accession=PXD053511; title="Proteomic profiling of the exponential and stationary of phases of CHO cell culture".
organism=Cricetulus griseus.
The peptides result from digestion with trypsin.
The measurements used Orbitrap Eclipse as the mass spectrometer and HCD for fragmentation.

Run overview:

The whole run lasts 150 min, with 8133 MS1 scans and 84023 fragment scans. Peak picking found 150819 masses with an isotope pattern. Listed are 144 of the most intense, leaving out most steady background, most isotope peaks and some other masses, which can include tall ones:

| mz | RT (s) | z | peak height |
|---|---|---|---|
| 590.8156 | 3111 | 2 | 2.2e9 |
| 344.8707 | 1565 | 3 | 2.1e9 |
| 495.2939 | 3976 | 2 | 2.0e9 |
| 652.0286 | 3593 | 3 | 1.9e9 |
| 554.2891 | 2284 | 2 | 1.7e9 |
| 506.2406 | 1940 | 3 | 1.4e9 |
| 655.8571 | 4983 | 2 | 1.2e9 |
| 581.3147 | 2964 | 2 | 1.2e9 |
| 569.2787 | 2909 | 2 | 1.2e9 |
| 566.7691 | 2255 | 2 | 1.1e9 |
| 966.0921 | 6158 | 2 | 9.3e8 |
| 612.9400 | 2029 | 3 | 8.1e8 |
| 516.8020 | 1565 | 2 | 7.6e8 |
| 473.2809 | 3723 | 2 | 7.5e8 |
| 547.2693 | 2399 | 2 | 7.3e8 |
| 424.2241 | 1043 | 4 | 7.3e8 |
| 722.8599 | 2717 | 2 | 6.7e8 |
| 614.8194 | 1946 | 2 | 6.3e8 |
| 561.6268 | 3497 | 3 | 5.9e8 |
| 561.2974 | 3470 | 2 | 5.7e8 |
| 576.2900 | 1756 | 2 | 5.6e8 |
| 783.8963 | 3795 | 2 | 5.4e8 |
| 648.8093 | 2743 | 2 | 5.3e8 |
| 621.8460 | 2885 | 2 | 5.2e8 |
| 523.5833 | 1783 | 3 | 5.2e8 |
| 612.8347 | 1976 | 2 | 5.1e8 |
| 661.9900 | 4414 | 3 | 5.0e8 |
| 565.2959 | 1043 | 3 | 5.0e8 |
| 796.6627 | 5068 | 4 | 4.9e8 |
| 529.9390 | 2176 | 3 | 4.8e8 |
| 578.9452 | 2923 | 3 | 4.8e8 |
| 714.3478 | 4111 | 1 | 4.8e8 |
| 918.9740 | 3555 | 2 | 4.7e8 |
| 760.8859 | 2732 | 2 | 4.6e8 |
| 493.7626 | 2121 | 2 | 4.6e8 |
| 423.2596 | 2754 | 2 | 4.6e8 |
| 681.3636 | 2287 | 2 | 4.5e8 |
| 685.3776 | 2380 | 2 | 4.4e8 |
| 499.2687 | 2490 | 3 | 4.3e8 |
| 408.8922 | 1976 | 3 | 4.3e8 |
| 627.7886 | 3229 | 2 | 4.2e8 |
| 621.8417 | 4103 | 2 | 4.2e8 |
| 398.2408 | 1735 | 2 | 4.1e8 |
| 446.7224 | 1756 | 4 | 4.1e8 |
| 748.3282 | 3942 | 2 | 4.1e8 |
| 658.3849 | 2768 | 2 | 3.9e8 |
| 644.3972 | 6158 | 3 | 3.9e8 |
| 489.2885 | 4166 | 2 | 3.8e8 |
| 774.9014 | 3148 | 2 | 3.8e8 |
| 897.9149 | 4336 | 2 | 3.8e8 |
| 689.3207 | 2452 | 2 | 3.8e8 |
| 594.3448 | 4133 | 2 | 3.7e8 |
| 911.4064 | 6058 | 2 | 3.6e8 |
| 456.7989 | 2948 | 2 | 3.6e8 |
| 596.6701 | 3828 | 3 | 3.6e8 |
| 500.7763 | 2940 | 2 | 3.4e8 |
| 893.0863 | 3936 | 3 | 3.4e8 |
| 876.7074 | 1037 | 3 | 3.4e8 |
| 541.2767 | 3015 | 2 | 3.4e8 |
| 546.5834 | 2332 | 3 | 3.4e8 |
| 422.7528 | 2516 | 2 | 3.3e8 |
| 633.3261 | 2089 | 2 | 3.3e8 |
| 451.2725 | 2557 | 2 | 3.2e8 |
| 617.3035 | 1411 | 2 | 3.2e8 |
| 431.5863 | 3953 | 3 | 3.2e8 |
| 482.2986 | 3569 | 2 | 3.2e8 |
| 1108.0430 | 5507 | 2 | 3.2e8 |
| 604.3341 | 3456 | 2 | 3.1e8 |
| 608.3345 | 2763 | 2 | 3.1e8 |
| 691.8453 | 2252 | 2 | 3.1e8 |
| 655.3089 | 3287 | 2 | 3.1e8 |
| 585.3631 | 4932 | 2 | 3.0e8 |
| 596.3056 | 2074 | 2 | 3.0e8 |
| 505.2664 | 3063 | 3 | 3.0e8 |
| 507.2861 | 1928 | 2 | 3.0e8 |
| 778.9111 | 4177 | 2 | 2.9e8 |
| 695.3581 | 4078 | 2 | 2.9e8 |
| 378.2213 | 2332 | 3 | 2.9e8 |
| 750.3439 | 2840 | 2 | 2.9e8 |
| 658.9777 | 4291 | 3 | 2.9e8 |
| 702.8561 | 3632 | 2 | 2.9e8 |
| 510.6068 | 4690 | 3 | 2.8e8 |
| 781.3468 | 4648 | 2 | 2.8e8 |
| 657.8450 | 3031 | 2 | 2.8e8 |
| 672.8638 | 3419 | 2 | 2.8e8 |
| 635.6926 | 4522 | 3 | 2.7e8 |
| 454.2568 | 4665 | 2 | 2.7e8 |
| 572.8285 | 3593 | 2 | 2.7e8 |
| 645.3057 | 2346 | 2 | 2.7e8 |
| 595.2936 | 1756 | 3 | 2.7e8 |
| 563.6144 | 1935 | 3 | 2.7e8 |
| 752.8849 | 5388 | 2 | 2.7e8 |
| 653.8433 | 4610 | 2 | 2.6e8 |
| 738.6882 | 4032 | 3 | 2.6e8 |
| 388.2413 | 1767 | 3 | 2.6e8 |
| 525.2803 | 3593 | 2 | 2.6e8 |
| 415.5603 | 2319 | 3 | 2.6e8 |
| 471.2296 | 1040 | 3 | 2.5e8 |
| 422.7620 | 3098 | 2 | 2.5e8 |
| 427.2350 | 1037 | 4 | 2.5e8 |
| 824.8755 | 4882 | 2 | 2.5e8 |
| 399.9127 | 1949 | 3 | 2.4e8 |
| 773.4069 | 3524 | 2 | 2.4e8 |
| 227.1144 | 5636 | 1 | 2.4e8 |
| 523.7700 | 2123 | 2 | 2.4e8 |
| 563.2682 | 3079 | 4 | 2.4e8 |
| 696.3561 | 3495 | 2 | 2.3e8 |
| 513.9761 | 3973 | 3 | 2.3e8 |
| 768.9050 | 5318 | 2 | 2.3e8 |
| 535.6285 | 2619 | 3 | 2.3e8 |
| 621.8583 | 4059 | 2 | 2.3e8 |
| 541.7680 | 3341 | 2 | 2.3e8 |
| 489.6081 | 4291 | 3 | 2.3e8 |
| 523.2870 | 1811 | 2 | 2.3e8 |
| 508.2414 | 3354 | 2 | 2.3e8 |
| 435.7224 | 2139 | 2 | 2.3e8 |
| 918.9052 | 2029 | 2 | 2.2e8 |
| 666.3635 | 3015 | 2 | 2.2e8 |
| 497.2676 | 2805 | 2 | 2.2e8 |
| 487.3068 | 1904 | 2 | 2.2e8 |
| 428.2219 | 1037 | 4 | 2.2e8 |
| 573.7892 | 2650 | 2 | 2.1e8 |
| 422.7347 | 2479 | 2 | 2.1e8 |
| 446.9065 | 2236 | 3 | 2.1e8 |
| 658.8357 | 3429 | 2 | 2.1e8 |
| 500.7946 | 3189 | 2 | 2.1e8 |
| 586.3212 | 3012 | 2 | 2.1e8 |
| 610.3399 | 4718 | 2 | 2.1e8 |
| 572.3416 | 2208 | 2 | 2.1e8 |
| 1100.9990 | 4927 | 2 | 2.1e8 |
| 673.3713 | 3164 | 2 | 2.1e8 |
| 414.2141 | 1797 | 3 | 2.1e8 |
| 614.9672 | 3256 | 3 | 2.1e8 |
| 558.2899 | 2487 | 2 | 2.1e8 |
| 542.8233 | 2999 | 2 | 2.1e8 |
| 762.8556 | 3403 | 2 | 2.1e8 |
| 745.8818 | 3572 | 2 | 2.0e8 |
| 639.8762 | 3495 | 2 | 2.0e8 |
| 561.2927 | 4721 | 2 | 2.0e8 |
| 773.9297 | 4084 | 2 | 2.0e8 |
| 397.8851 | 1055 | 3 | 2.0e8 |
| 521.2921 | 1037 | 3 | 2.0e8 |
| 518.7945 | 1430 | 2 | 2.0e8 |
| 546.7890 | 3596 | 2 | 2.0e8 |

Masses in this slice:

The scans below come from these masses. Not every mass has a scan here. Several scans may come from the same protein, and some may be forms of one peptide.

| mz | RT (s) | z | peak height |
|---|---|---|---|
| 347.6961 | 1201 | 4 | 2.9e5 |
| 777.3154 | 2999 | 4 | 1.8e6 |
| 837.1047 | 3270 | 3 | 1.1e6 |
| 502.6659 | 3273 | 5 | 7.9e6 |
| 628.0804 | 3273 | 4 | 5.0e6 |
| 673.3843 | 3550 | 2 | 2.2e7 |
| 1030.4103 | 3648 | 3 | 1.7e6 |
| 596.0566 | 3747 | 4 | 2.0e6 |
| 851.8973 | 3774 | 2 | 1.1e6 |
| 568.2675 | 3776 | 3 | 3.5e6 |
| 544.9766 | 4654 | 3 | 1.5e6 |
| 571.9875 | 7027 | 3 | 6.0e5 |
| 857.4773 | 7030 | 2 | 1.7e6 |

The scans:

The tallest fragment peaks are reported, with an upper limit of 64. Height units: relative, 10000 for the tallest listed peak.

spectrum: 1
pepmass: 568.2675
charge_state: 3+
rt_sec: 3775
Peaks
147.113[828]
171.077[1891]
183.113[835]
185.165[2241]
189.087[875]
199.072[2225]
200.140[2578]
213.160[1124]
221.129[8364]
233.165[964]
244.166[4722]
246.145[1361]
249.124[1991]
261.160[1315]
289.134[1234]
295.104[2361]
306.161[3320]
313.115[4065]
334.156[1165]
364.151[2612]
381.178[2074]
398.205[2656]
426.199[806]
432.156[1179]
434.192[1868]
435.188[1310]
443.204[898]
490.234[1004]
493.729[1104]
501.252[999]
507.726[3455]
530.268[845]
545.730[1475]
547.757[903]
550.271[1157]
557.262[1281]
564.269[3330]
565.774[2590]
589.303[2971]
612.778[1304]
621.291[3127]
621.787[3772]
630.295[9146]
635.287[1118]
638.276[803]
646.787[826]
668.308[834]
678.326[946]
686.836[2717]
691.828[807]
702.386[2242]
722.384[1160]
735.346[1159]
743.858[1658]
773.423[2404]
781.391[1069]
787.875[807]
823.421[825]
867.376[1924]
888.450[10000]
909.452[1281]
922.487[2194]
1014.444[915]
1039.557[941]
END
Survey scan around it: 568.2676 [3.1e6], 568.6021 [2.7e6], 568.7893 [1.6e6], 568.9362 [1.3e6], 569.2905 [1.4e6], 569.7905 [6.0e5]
Likeliest peptide: ESNIEEERWHFLN (confidence 99%)
Fragment assignments:
* 630.295 = y9²⁺
* 313.115 = b3-H2O
* 621.787 = y9-NH3²⁺
* 621.291 = y9-H2O²⁺
* 686.836 = y10²⁺
* 565.774 = y8²⁺
* 199.072 = b2-H2O
* 743.858 = y11²⁺
* 246.145 = y2
* 557.262 = y8-NH3²⁺
* 735.346 = y11-NH3²⁺
* 501.252 = y7²⁺
* 678.326 = y10-NH3²⁺
* 189.087 = a2
* 530.268 = y4
* 646.787 = b10-H2O²⁺
* 426.199 = b4-H2O
Probable co-eluting peptide: TFDAIVMDPK [z=2] - y1 147.113, y2 244.166, b2 249.124, b3 364.151, b4 435.188, y4 490.234, y5 589.303, y6 702.386, y7 773.423, y8 888.450

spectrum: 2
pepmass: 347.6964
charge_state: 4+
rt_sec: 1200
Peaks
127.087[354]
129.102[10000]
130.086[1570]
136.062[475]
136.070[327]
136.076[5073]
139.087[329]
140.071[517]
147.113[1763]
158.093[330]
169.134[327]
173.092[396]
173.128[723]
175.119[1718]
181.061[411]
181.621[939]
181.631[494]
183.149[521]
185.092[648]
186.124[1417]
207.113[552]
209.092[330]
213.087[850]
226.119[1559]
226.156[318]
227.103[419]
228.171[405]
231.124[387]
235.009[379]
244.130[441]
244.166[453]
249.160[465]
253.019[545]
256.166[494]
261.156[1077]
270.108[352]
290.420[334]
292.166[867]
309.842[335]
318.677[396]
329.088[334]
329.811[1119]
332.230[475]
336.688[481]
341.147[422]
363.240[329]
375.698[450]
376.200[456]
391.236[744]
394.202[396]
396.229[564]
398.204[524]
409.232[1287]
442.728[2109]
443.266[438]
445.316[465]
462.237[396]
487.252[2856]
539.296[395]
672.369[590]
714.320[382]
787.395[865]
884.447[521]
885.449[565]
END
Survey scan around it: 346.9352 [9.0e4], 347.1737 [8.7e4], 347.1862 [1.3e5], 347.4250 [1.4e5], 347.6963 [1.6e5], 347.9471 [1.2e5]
Likeliest peptide: LYKVPDGKPENK (confidence 99%)
Fragment assignments:
* 129.102 = y1-H2O
* 136.076 = Y immonium
* 487.252 = y4
* 442.728 = y8²⁺
* 147.113 = y1
* 130.086 = y1-NH3
* 261.156 = y2
* 787.395 = y7
* 391.236 = YKV internal
* 672.369 = y6
* 885.449 = y8 isotope
* 398.204 = PDGK internal
* 884.447 = y8
* 336.688 = y6²⁺
* 249.160 = a2
* 244.130 = y4²⁺
* 341.147 = PEN internal
* 394.202 = y7²⁺
* 270.108 = PDG internal

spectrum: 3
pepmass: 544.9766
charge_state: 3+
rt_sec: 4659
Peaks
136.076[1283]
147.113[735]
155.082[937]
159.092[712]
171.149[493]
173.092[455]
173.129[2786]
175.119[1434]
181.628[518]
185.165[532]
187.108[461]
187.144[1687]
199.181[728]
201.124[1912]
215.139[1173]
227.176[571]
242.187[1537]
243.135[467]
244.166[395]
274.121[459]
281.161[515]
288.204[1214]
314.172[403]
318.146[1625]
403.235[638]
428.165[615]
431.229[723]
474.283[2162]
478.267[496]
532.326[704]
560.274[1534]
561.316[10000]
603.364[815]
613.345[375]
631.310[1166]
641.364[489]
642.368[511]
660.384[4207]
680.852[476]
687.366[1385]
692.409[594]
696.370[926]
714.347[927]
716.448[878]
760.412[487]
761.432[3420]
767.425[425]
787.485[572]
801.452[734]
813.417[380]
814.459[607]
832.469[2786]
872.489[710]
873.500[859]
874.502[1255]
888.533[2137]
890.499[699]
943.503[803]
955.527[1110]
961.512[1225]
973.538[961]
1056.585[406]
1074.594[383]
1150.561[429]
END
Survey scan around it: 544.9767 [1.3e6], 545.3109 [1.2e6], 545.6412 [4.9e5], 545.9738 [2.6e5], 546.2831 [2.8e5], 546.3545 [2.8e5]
Likeliest peptide: LKPGYLEATVSWLR (confidence 99%)
Fragment assignments:
* 561.316 = y4
* 660.384 = y5
* 761.432 = y6
* 832.469 = y7
* 474.283 = y3
* 318.146 = PGY internal
* 242.187 = b2
* 560.274 = PGYLE internal
* 175.119 = y1
* 687.366 = y12-H2O²⁺
* 136.076 = Y immonium
* 961.512 = y8
* 288.204 = y2
* 215.139 = LE-CO internal
* 631.310 = PGYLEA internal
* 955.527 = b9-H2O
* 973.538 = b9
* 155.082 = PG internal
* 696.370 = y12²⁺
* 943.503 = y8-H2O
* 801.452 = b7
* 431.229 = PGYL internal
* 159.092 = W immonium
* 872.489 = b8
* 814.459 = y7-H2O
* 281.161 = y4²⁺
* 642.368 = y5-H2O
* 478.267 = b9-H2O²⁺
* 760.412 = y13²⁺
* 243.135 = LE internal
* 187.108 = VS internal
* 274.121 = SW internal
* 173.092 = AT internal
* 1056.585 = y9-H2O
* 314.172 = LEA internal
* 1074.594 = y9
Probable co-eluting peptide: TVTALAPFLR [z=2] - b2 201.124, y4 532.326, y5 603.364, y6 716.448, y7 787.485, y8 888.533

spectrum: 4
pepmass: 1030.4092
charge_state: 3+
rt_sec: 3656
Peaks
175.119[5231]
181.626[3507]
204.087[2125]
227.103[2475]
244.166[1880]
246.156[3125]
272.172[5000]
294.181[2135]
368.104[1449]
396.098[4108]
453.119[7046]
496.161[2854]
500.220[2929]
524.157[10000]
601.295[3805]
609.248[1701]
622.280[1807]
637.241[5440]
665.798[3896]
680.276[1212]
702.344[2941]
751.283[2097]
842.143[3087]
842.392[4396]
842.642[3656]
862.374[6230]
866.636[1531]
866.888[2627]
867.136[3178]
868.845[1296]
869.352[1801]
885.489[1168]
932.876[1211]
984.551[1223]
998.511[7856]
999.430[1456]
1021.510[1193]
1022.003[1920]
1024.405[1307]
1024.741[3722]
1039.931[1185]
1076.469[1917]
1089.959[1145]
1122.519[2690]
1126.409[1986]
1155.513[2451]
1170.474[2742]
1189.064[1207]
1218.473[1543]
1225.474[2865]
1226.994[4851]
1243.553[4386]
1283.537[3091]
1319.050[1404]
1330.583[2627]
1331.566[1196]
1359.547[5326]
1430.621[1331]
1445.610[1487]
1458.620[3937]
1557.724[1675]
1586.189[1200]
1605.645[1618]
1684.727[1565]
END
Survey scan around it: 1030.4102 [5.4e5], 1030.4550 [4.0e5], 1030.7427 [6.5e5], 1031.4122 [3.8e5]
Likeliest peptide: C[+39.9949]DHGAINC[+57.0215]TNVQMC[+57.0215]DSPFHC[+57.0215]TPEEAR (confidence 70%)
Fragment assignments:
* 524.157 = b5
* 453.119 = b4
* 862.374 = y7
* 637.241 = b6
* 175.119 = y1
* 1226.994 = y20²⁺
* 1243.553 = y10
* 396.098 = b3
* 665.798 = y11²⁺
* 601.295 = y5
* 1024.741 = precursor-NH3³⁺
* 246.156 = y2
* 1283.537 = y21²⁺
* 702.344 = y6
* 500.220 = y8²⁺
* 1225.474 = b11
* 496.161 = a5
* 1330.583 = y11
* 227.103 = PE internal
* 751.283 = b7
* 1126.409 = b10
* 622.280 = y10²⁺
* 869.352 = y14²⁺ isotope
* 609.248 = a6
* 1605.645 = y13
* 1218.473 = y20-NH3²⁺
* 1445.610 = y12
* 999.430 = y8
* 368.104 = a3
* 1319.050 = y22²⁺
* 1024.405 = precursor-H2O³⁺
* 868.845 = y14²⁺
* 932.876 = y15²⁺
* 1089.959 = y18²⁺

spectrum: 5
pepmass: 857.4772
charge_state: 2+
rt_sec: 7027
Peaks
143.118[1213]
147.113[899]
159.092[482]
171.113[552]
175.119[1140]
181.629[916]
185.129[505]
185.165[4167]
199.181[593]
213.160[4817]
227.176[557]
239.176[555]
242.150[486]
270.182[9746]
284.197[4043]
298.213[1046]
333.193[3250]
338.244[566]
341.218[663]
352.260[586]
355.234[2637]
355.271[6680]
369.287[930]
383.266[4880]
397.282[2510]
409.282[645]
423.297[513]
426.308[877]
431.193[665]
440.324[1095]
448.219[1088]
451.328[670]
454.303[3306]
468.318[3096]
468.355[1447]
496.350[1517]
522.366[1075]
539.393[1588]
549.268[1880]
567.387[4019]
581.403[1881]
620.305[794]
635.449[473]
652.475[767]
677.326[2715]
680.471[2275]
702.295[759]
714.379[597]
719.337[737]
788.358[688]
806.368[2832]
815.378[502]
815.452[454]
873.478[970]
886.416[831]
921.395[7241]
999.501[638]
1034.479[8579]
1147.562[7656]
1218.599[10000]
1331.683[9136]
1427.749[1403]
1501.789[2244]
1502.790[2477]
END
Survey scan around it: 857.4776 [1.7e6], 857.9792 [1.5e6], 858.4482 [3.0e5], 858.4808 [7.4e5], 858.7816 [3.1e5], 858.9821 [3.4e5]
Likeliest peptide: VLGILALIDEGATDWK (confidence 99%)
Fragment assignments:
* 1218.599 = y11
* 270.182 = b3
* 1331.683 = y12
* 1034.479 = y9
* 1147.562 = y10
* 921.395 = y8
* 355.271 = a4
* 383.266 = b4
* 213.160 = b2
* 185.165 = a2
* 284.197 = LGI internal
* 567.387 = b6
* 333.193 = y2
* 806.368 = y7
* 677.326 = y6
* 355.234 = GILA internal
* 397.282 = LGIL internal
* 1502.790 = y14 isotope
* 680.471 = b7
* 1501.789 = y14
* 549.268 = y4
* 539.393 = a6
* 496.350 = b5
* 468.355 = a5
* 1427.749 = y13-NH3
* 143.118 = LG-CO internal
* 448.219 = y3
* 298.213 = ILA internal
* 147.113 = y1
* 620.305 = y5
* 652.475 = a7
* 788.358 = y7-H2O
* 431.193 = y3-NH3
* 714.379 = y13-NH3²⁺
* 199.181 = IL-CO internal
* 227.176 = IL internal
* 171.113 = LG internal
* 185.129 = LA internal
* 159.092 = W immonium

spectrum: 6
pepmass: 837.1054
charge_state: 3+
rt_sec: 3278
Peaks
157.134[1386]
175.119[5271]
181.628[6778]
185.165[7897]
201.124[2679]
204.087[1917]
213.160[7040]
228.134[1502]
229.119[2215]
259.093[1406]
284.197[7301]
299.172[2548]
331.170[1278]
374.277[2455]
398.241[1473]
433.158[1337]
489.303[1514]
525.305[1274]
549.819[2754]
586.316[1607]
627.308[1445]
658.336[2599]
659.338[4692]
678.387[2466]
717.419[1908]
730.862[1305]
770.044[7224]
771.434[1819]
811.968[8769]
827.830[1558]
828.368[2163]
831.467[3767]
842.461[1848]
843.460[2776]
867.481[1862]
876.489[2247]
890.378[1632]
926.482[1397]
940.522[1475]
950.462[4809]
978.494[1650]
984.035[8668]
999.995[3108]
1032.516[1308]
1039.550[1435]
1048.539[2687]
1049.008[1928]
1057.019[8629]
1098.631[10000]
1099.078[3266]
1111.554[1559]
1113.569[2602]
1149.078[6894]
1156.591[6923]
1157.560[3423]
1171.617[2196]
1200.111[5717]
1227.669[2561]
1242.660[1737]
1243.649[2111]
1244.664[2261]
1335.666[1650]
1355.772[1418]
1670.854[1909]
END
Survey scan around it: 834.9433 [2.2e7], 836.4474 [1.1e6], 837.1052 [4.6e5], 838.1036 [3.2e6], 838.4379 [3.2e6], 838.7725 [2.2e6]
Likeliest peptide: VIAINVNDPEAEKFHDIDDVKK (confidence 90%)
Fragment assignments:
* 1057.019 = y18²⁺
* 185.165 = a2
* 284.197 = b3
* 213.160 = b2
* 1149.078 = y20²⁺
* 950.462 = y16²⁺
* 999.995 = y17²⁺
* 1048.539 = b10-NH3
* 1113.569 = y19²⁺
* 299.172 = AIN internal
* 374.277 = y3
* 1244.664 = y10
* 1670.854 = y14
* 717.419 = y6
* 586.316 = y5-H2O
* 489.303 = y4
* 398.241 = AINV internal
Probable co-eluting peptide: ISDTESQEPAVKEPGINTTLQVR [z=3] - y1 175.119, b2 201.124, y7 831.467, b8 890.378, y10 1098.631, y11 1227.669, y12 1355.772

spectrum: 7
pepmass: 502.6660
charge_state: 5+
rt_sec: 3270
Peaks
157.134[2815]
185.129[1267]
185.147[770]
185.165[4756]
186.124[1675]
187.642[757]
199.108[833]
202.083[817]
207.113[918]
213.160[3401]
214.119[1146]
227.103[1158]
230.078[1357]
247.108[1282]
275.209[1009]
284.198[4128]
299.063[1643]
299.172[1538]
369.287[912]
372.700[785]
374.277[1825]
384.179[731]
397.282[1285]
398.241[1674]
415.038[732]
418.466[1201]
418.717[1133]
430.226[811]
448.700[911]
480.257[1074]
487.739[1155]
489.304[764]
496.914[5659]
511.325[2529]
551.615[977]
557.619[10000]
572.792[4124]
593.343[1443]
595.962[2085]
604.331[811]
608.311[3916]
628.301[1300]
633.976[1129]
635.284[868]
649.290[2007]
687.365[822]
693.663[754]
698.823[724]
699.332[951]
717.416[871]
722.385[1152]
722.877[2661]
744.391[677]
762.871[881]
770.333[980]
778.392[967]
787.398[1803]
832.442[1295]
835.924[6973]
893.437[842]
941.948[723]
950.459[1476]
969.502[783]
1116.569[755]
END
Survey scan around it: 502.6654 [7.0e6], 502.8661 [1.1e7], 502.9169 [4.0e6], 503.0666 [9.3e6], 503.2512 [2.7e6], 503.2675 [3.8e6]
The same neutral mass as scan 6, at another charge and at about the same time. Shared peaks include scan 6's b2, b3, y3, y4, y6 and y16²⁺.
Likeliest peptide: VIAINVNDPEAEKFHDIDDVKK (confidence 99%)
Fragment assignments:
* 557.619 = y14³⁺
* 835.924 = y14²⁺
* 185.165 = a2
* 284.198 = b3
* 213.160 = b2
* 157.134 = IA-CO internal
* 722.877 = y12²⁺
* 511.325 = b5
* 595.962 = y15³⁺
* 374.277 = y3
* 787.398 = y13²⁺
* 186.124 = NV-CO internal
* 398.241 = AINV internal
* 299.172 = AIN internal
* 950.459 = y16²⁺
* 230.078 = ND internal
* 832.442 = y7
* 397.282 = b4
* 185.129 = IA internal
* 227.103 = PE internal
* 214.119 = NV internal
* 633.976 = y16³⁺
* 275.209 = y2
* 778.392 = y13-H2O²⁺
* 369.287 = a4
* 717.416 = y6
* 893.437 = y15²⁺
* 199.108 = PE-CO internal
* 202.083 = ND-CO internal
* 604.331 = y5
* 969.502 = y8
* 489.304 = y4
* 187.642 = y3²⁺
* 1116.569 = y9
* 941.948 = y16-NH3²⁺

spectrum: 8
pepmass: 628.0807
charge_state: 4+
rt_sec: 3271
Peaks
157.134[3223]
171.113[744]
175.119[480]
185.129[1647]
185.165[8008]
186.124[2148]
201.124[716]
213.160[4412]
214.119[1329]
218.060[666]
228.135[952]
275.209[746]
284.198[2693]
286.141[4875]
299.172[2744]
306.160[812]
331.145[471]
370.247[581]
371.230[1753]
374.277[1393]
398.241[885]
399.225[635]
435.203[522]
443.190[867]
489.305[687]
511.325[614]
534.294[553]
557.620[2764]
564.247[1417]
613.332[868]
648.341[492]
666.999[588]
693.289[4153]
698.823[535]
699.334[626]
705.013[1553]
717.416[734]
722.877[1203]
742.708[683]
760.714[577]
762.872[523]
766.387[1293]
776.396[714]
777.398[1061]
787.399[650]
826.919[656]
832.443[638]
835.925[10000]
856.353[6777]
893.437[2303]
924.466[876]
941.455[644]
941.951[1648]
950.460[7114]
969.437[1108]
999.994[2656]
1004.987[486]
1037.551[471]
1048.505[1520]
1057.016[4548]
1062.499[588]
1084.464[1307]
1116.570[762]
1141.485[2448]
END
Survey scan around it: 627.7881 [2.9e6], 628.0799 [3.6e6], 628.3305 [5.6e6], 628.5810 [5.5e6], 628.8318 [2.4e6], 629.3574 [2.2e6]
Same neutral mass as scan 7, in a different charge state and at about the same time. The peaks in common include scan 7's y7, y9, y12²⁺, y13²⁺, y14²⁺, y14³⁺, y15²⁺ and y16²⁺.
Likeliest peptide: VIAINVNDPEAEKFHDIDDVKK (confidence 99%)
Fragment assignments:
* 835.925 = y14²⁺
* 185.165 = a2
* 950.460 = y16²⁺
* 1057.016 = y18²⁺
* 213.160 = b2
* 157.134 = IA-CO internal
* 557.620 = y14³⁺
* 299.172 = AIN internal
* 284.198 = b3
* 999.994 = y17²⁺
* 893.437 = y15²⁺
* 186.124 = NV-CO internal
* 941.951 = y16-NH3²⁺
* 185.129 = IA internal
* 705.013 = y18³⁺
* 1048.505 = y18-NH3²⁺
* 374.277 = y3
* 214.119 = NV internal
* 766.387 = y20³⁺
* 722.877 = y12²⁺
* 228.135 = IN internal
* 398.241 = AINV internal
* 443.190 = NVND internal
* 1116.570 = y9
* 275.209 = y2
* 717.416 = y6
* 489.305 = y4
* 742.708 = y19³⁺
* 826.919 = y14-H2O²⁺
* 787.399 = y13²⁺
* 941.455 = y16-H2O²⁺
* 832.443 = y7
* 511.325 = b5
* 666.999 = y17³⁺
Probable co-eluting peptide: LGDLYEEEMR [z=2] - b2 171.113, y1 175.119, b3 286.141, y2 306.160, b4 399.225, y3 435.203, y4 564.247, y5 693.289, y6 856.353, y7 969.437, y8 1084.464, y9 1141.485

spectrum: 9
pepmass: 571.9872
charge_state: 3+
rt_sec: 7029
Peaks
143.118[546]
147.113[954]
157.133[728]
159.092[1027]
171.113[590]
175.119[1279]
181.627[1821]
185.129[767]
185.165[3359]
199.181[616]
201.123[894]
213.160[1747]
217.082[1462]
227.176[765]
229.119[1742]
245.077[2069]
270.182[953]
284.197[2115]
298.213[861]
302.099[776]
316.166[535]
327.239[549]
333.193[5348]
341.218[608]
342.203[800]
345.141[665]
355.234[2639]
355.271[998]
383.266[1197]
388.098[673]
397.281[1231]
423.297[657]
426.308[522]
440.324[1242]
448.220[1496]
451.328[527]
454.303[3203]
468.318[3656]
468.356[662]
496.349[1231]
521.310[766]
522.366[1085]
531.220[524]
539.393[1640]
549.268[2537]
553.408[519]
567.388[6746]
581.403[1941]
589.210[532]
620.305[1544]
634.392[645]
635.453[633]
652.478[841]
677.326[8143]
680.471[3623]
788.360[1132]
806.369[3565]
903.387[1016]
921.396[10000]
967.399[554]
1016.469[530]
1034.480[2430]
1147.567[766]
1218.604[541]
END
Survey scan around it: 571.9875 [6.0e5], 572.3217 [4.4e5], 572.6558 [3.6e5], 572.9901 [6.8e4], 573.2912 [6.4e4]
Same neutral mass as scan 5, in a different charge state and at about the same time. Shared peaks include scan 5's y4, y5, y6, y7, y8, y9, y10 and y11.
Likeliest peptide: VLGILALIDEGATDWK (confidence 99%)
Fragment assignments:
* 921.396 = y8
* 677.326 = y6
* 567.388 = b6
* 333.193 = y2
* 680.471 = b7
* 806.369 = y7
* 185.165 = a2
* 355.234 = GILA internal
* 549.268 = y4
* 1034.480 = y9
* 284.197 = LGI internal
* 245.077 = DE internal
* 213.160 = b2
* 229.119 = ID internal
* 539.393 = a6
* 620.305 = y5
* 448.220 = y3
* 217.082 = TD internal
* 397.281 = LGIL internal
* 496.349 = b5
* 383.266 = b4
* 788.360 = y7-H2O
* 159.092 = W immonium
* 903.387 = y8-H2O
* 355.271 = a4
* 147.113 = y1
* 270.182 = b3
* 201.123 = ID-CO internal
* 298.213 = ILA internal
* 652.478 = a7
* 342.203 = LID internal
* 302.099 = DEG internal
* 185.129 = LA internal
* 1147.567 = y10
* 227.176 = IL internal
* 157.133 = LA-CO internal
* 345.141 = GATD internal
* 468.356 = a5
* 199.181 = IL-CO internal
* 171.113 = LG internal
* 143.118 = LG-CO internal
* 1218.604 = y11
* 316.166 = y2-NH3
* 1016.469 = y9-H2O

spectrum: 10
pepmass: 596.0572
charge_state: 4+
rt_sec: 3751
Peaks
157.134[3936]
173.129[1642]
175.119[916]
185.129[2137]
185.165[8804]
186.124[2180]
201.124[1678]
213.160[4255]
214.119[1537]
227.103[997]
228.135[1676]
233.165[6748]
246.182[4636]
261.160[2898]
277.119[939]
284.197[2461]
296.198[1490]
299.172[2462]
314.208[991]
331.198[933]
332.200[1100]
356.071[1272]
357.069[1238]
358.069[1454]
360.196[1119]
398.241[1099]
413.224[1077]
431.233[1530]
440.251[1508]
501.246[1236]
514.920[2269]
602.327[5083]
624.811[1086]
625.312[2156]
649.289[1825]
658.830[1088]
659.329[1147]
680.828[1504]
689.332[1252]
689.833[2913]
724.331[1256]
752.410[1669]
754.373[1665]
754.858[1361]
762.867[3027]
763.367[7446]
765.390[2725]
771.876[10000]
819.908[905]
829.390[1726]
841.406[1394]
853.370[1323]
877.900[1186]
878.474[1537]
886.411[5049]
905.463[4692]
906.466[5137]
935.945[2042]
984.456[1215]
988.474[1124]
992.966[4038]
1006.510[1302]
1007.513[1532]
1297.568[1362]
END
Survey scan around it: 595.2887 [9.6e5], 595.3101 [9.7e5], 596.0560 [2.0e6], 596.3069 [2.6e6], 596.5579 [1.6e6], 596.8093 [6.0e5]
Compared with scan 7, the neutral mass is about 128.09 Da lighter. Shared peaks include that scan's b2 and b3. Moved by the same mass, divided by the ion's charge: that scan's y3 to 246.182 (y2 here), y8 to 841.406 (y7 here), y9 to 988.474 (y8 here), y12²⁺ to 658.830 (y11²⁺ here), y14²⁺ to 771.876 (y13²⁺ here).
Likeliest peptide: VIAINVNDPEAEKFHDIDDVK (confidence 99%)
Fragment assignments:
* 771.876 = y13²⁺
* 185.165 = a2
* 763.367 = y13-NH3²⁺
* 886.411 = y15²⁺
* 246.182 = y2
* 213.160 = b2
* 992.966 = y17²⁺
* 157.134 = IA-CO internal
* 762.867 = y13-H2O²⁺
* 299.172 = AIN internal
* 284.197 = b3
* 514.920 = y13³⁺
* 186.124 = NV-CO internal
* 185.129 = IA internal
* 935.945 = y16²⁺
* 829.390 = y14²⁺
* 228.135 = IN internal
* 214.119 = NV internal
* 841.406 = y7
* 984.456 = y17-NH3²⁺
* 877.900 = y15-NH3²⁺
* 659.329 = y11²⁺ isotope
* 988.474 = y8
* 398.241 = AINV internal
* 658.830 = y11²⁺
* 227.103 = PE internal
Probable co-eluting peptide: LSILYPATTGR [z=2] - y1 175.119, b2 201.124, b3 314.208, y6 602.327, y7 765.390, y8 878.474

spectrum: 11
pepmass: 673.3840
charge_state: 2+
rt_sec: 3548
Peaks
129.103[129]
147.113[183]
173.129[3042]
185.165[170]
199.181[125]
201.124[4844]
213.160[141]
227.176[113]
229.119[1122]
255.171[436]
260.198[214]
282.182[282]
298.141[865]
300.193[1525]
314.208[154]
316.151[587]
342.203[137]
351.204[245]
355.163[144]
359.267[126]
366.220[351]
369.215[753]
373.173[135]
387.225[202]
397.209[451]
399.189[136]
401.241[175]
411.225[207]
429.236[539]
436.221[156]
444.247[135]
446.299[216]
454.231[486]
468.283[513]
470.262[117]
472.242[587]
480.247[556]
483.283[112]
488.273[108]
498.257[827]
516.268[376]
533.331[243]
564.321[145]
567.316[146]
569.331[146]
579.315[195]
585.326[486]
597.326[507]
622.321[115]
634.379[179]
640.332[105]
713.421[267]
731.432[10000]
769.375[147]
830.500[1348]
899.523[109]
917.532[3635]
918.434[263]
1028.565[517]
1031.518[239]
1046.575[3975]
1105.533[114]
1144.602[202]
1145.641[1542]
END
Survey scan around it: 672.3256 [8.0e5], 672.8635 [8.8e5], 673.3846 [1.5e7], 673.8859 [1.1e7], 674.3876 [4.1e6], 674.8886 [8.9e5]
Likeliest peptide: SLVESVPTSSVIK (confidence 99%)
Fragment assignments:
* 731.432 = y7
* 201.124 = b2
* 1046.575 = y10
* 917.532 = y9
* 173.129 = a2
* 1145.641 = y11
* 300.193 = b3
* 830.500 = y8
* 229.119 = VE internal
* 298.141 = VES-H2O internal
* 498.257 = b5-H2O
* 316.151 = VES internal
* 472.242 = PTSSV internal
* 429.236 = b4
* 1028.565 = y10-H2O
* 597.326 = b6-H2O
* 585.326 = PTSSVI internal
* 516.268 = b5
* 366.220 = y7²⁺
* 282.182 = b3-H2O
* 713.421 = y7-H2O
* 533.331 = y5
* 446.299 = y4
* 260.198 = y2
* 411.225 = b4-H2O
* 387.225 = SSVI internal
* 147.113 = y1
* 634.379 = y6
* 401.241 = a4
* 185.165 = LV-CO internal
* 564.321 = y11-H2O²⁺
* 213.160 = LV internal
* 342.203 = LVE internal
* 373.173 = PTSS internal
* 129.103 = y1-H2O
* 359.267 = y3
* 899.523 = y9-H2O
* 488.273 = a5

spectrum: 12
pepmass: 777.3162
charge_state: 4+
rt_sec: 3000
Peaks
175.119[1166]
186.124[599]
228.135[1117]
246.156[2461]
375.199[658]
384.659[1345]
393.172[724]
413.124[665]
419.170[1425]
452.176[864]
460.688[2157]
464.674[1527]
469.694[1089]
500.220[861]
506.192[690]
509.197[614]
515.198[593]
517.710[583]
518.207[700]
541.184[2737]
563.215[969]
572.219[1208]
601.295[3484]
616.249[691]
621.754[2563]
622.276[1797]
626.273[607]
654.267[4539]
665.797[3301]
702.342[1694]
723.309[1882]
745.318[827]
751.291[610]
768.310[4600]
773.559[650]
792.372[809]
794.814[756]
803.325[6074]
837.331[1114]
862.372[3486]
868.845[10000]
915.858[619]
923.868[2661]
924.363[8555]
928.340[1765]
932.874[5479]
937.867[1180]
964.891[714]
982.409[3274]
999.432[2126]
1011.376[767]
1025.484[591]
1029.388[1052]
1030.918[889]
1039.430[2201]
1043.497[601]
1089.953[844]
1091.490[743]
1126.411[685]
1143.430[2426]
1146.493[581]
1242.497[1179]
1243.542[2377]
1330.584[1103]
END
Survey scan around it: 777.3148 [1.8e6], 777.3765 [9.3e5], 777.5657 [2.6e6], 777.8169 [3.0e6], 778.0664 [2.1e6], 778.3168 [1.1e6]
Likeliest peptide: C[+57.0215]DHGAINC[+57.0215]TNVQMC[+57.0215]DSPFHC[+57.0215]TPEEAR (confidence 99%)
Fragment assignments:
* 868.845 = y14²⁺
* 924.363 = y15-NH3²⁺
* 803.325 = y13²⁺
* 932.874 = y15²⁺
* 768.310 = b7
* 654.267 = b6
* 862.372 = y7
* 601.295 = y5
* 665.797 = y11²⁺
* 982.409 = y16²⁺
* 541.184 = b5
* 923.868 = y15-H2O²⁺
* 621.754 = b11²⁺
* 246.156 = y2
* 1143.430 = b10
* 1243.542 = y10
* 1039.430 = y17²⁺
* 999.432 = y8
* 723.309 = y12²⁺
* 622.276 = y10²⁺
* 928.340 = b8
* 702.342 = y6
* 464.674 = b8²⁺
* 384.659 = b7²⁺
* 572.219 = b10²⁺
* 1242.497 = b11
* 175.119 = y1
* 228.135 = IN internal
* 1330.584 = y11
* 1029.388 = b9
* 563.215 = b10-H2O²⁺
* 1030.918 = y17-NH3²⁺
* 500.220 = y8²⁺
* 1089.953 = y18²⁺
* 1011.376 = b9-H2O
* 794.814 = y13-NH3²⁺
* 506.192 = b9-H2O²⁺
* 1126.411 = b10-NH3
* 413.124 = b3
* 375.199 = y3
* 626.273 = a6
* 515.198 = b9²⁺
* 1146.493 = y9

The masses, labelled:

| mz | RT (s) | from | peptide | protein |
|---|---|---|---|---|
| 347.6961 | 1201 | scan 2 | LYKVPDGKPENK | inorganic diphosphatase (A0A8C2M1F1) |
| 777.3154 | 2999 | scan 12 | C[+57.0215]DHGAINC[+57.0215]TNVQMC[+57.0215]DSPFHC[+57.0215]TPEEAR | inorganic diphosphatase (A0A8C2M1F1) |
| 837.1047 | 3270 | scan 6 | VIAINVNDPEAEKFHDIDDVKK | inorganic diphosphatase (A0A8C2M1F1) |
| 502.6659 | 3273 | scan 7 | VIAINVNDPEAEKFHDIDDVKK | inorganic diphosphatase (A0A8C2M1F1) |
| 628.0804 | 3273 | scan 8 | VIAINVNDPEAEKFHDIDDVKK | inorganic diphosphatase (A0A8C2M1F1) |
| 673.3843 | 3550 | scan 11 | SLVESVPTSSVIK | inorganic diphosphatase (A0A8C2M1F1) |
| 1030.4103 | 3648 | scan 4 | C[+39.9949]DHGAINC[+57.0215]TNVQMC[+57.0215]DSPFHC[+57.0215]TPEEAR (uncertain) | inorganic diphosphatase (A0A8C2M1F1), if the peptide is right |
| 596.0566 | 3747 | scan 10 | VIAINVNDPEAEKFHDIDDVK | inorganic diphosphatase (A0A8C2M1F1) |
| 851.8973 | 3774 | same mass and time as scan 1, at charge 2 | ESNIEEERWHFLN | inorganic diphosphatase (A0A8C2M1F1) |
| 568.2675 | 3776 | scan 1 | ESNIEEERWHFLN | inorganic diphosphatase (A0A8C2M1F1) |
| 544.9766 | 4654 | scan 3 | LKPGYLEATVSWLR | inorganic diphosphatase (A0A8C2M1F1) |
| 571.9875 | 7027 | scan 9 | VLGILALIDEGATDWK | inorganic diphosphatase (A0A8C2M1F1) |
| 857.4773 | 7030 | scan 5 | VLGILALIDEGATDWK | inorganic diphosphatase (A0A8C2M1F1) |

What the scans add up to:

- Scans 1, 2, 3, 5, 6, 7, 8, 9, 10, 11 and 12: 8 peptides of inorganic diphosphatase (LOC100756805, A0A8C2M1F1). These scans cover residues 183-246 and 278-329 of its 329 residues. Scan 4 may belong here too.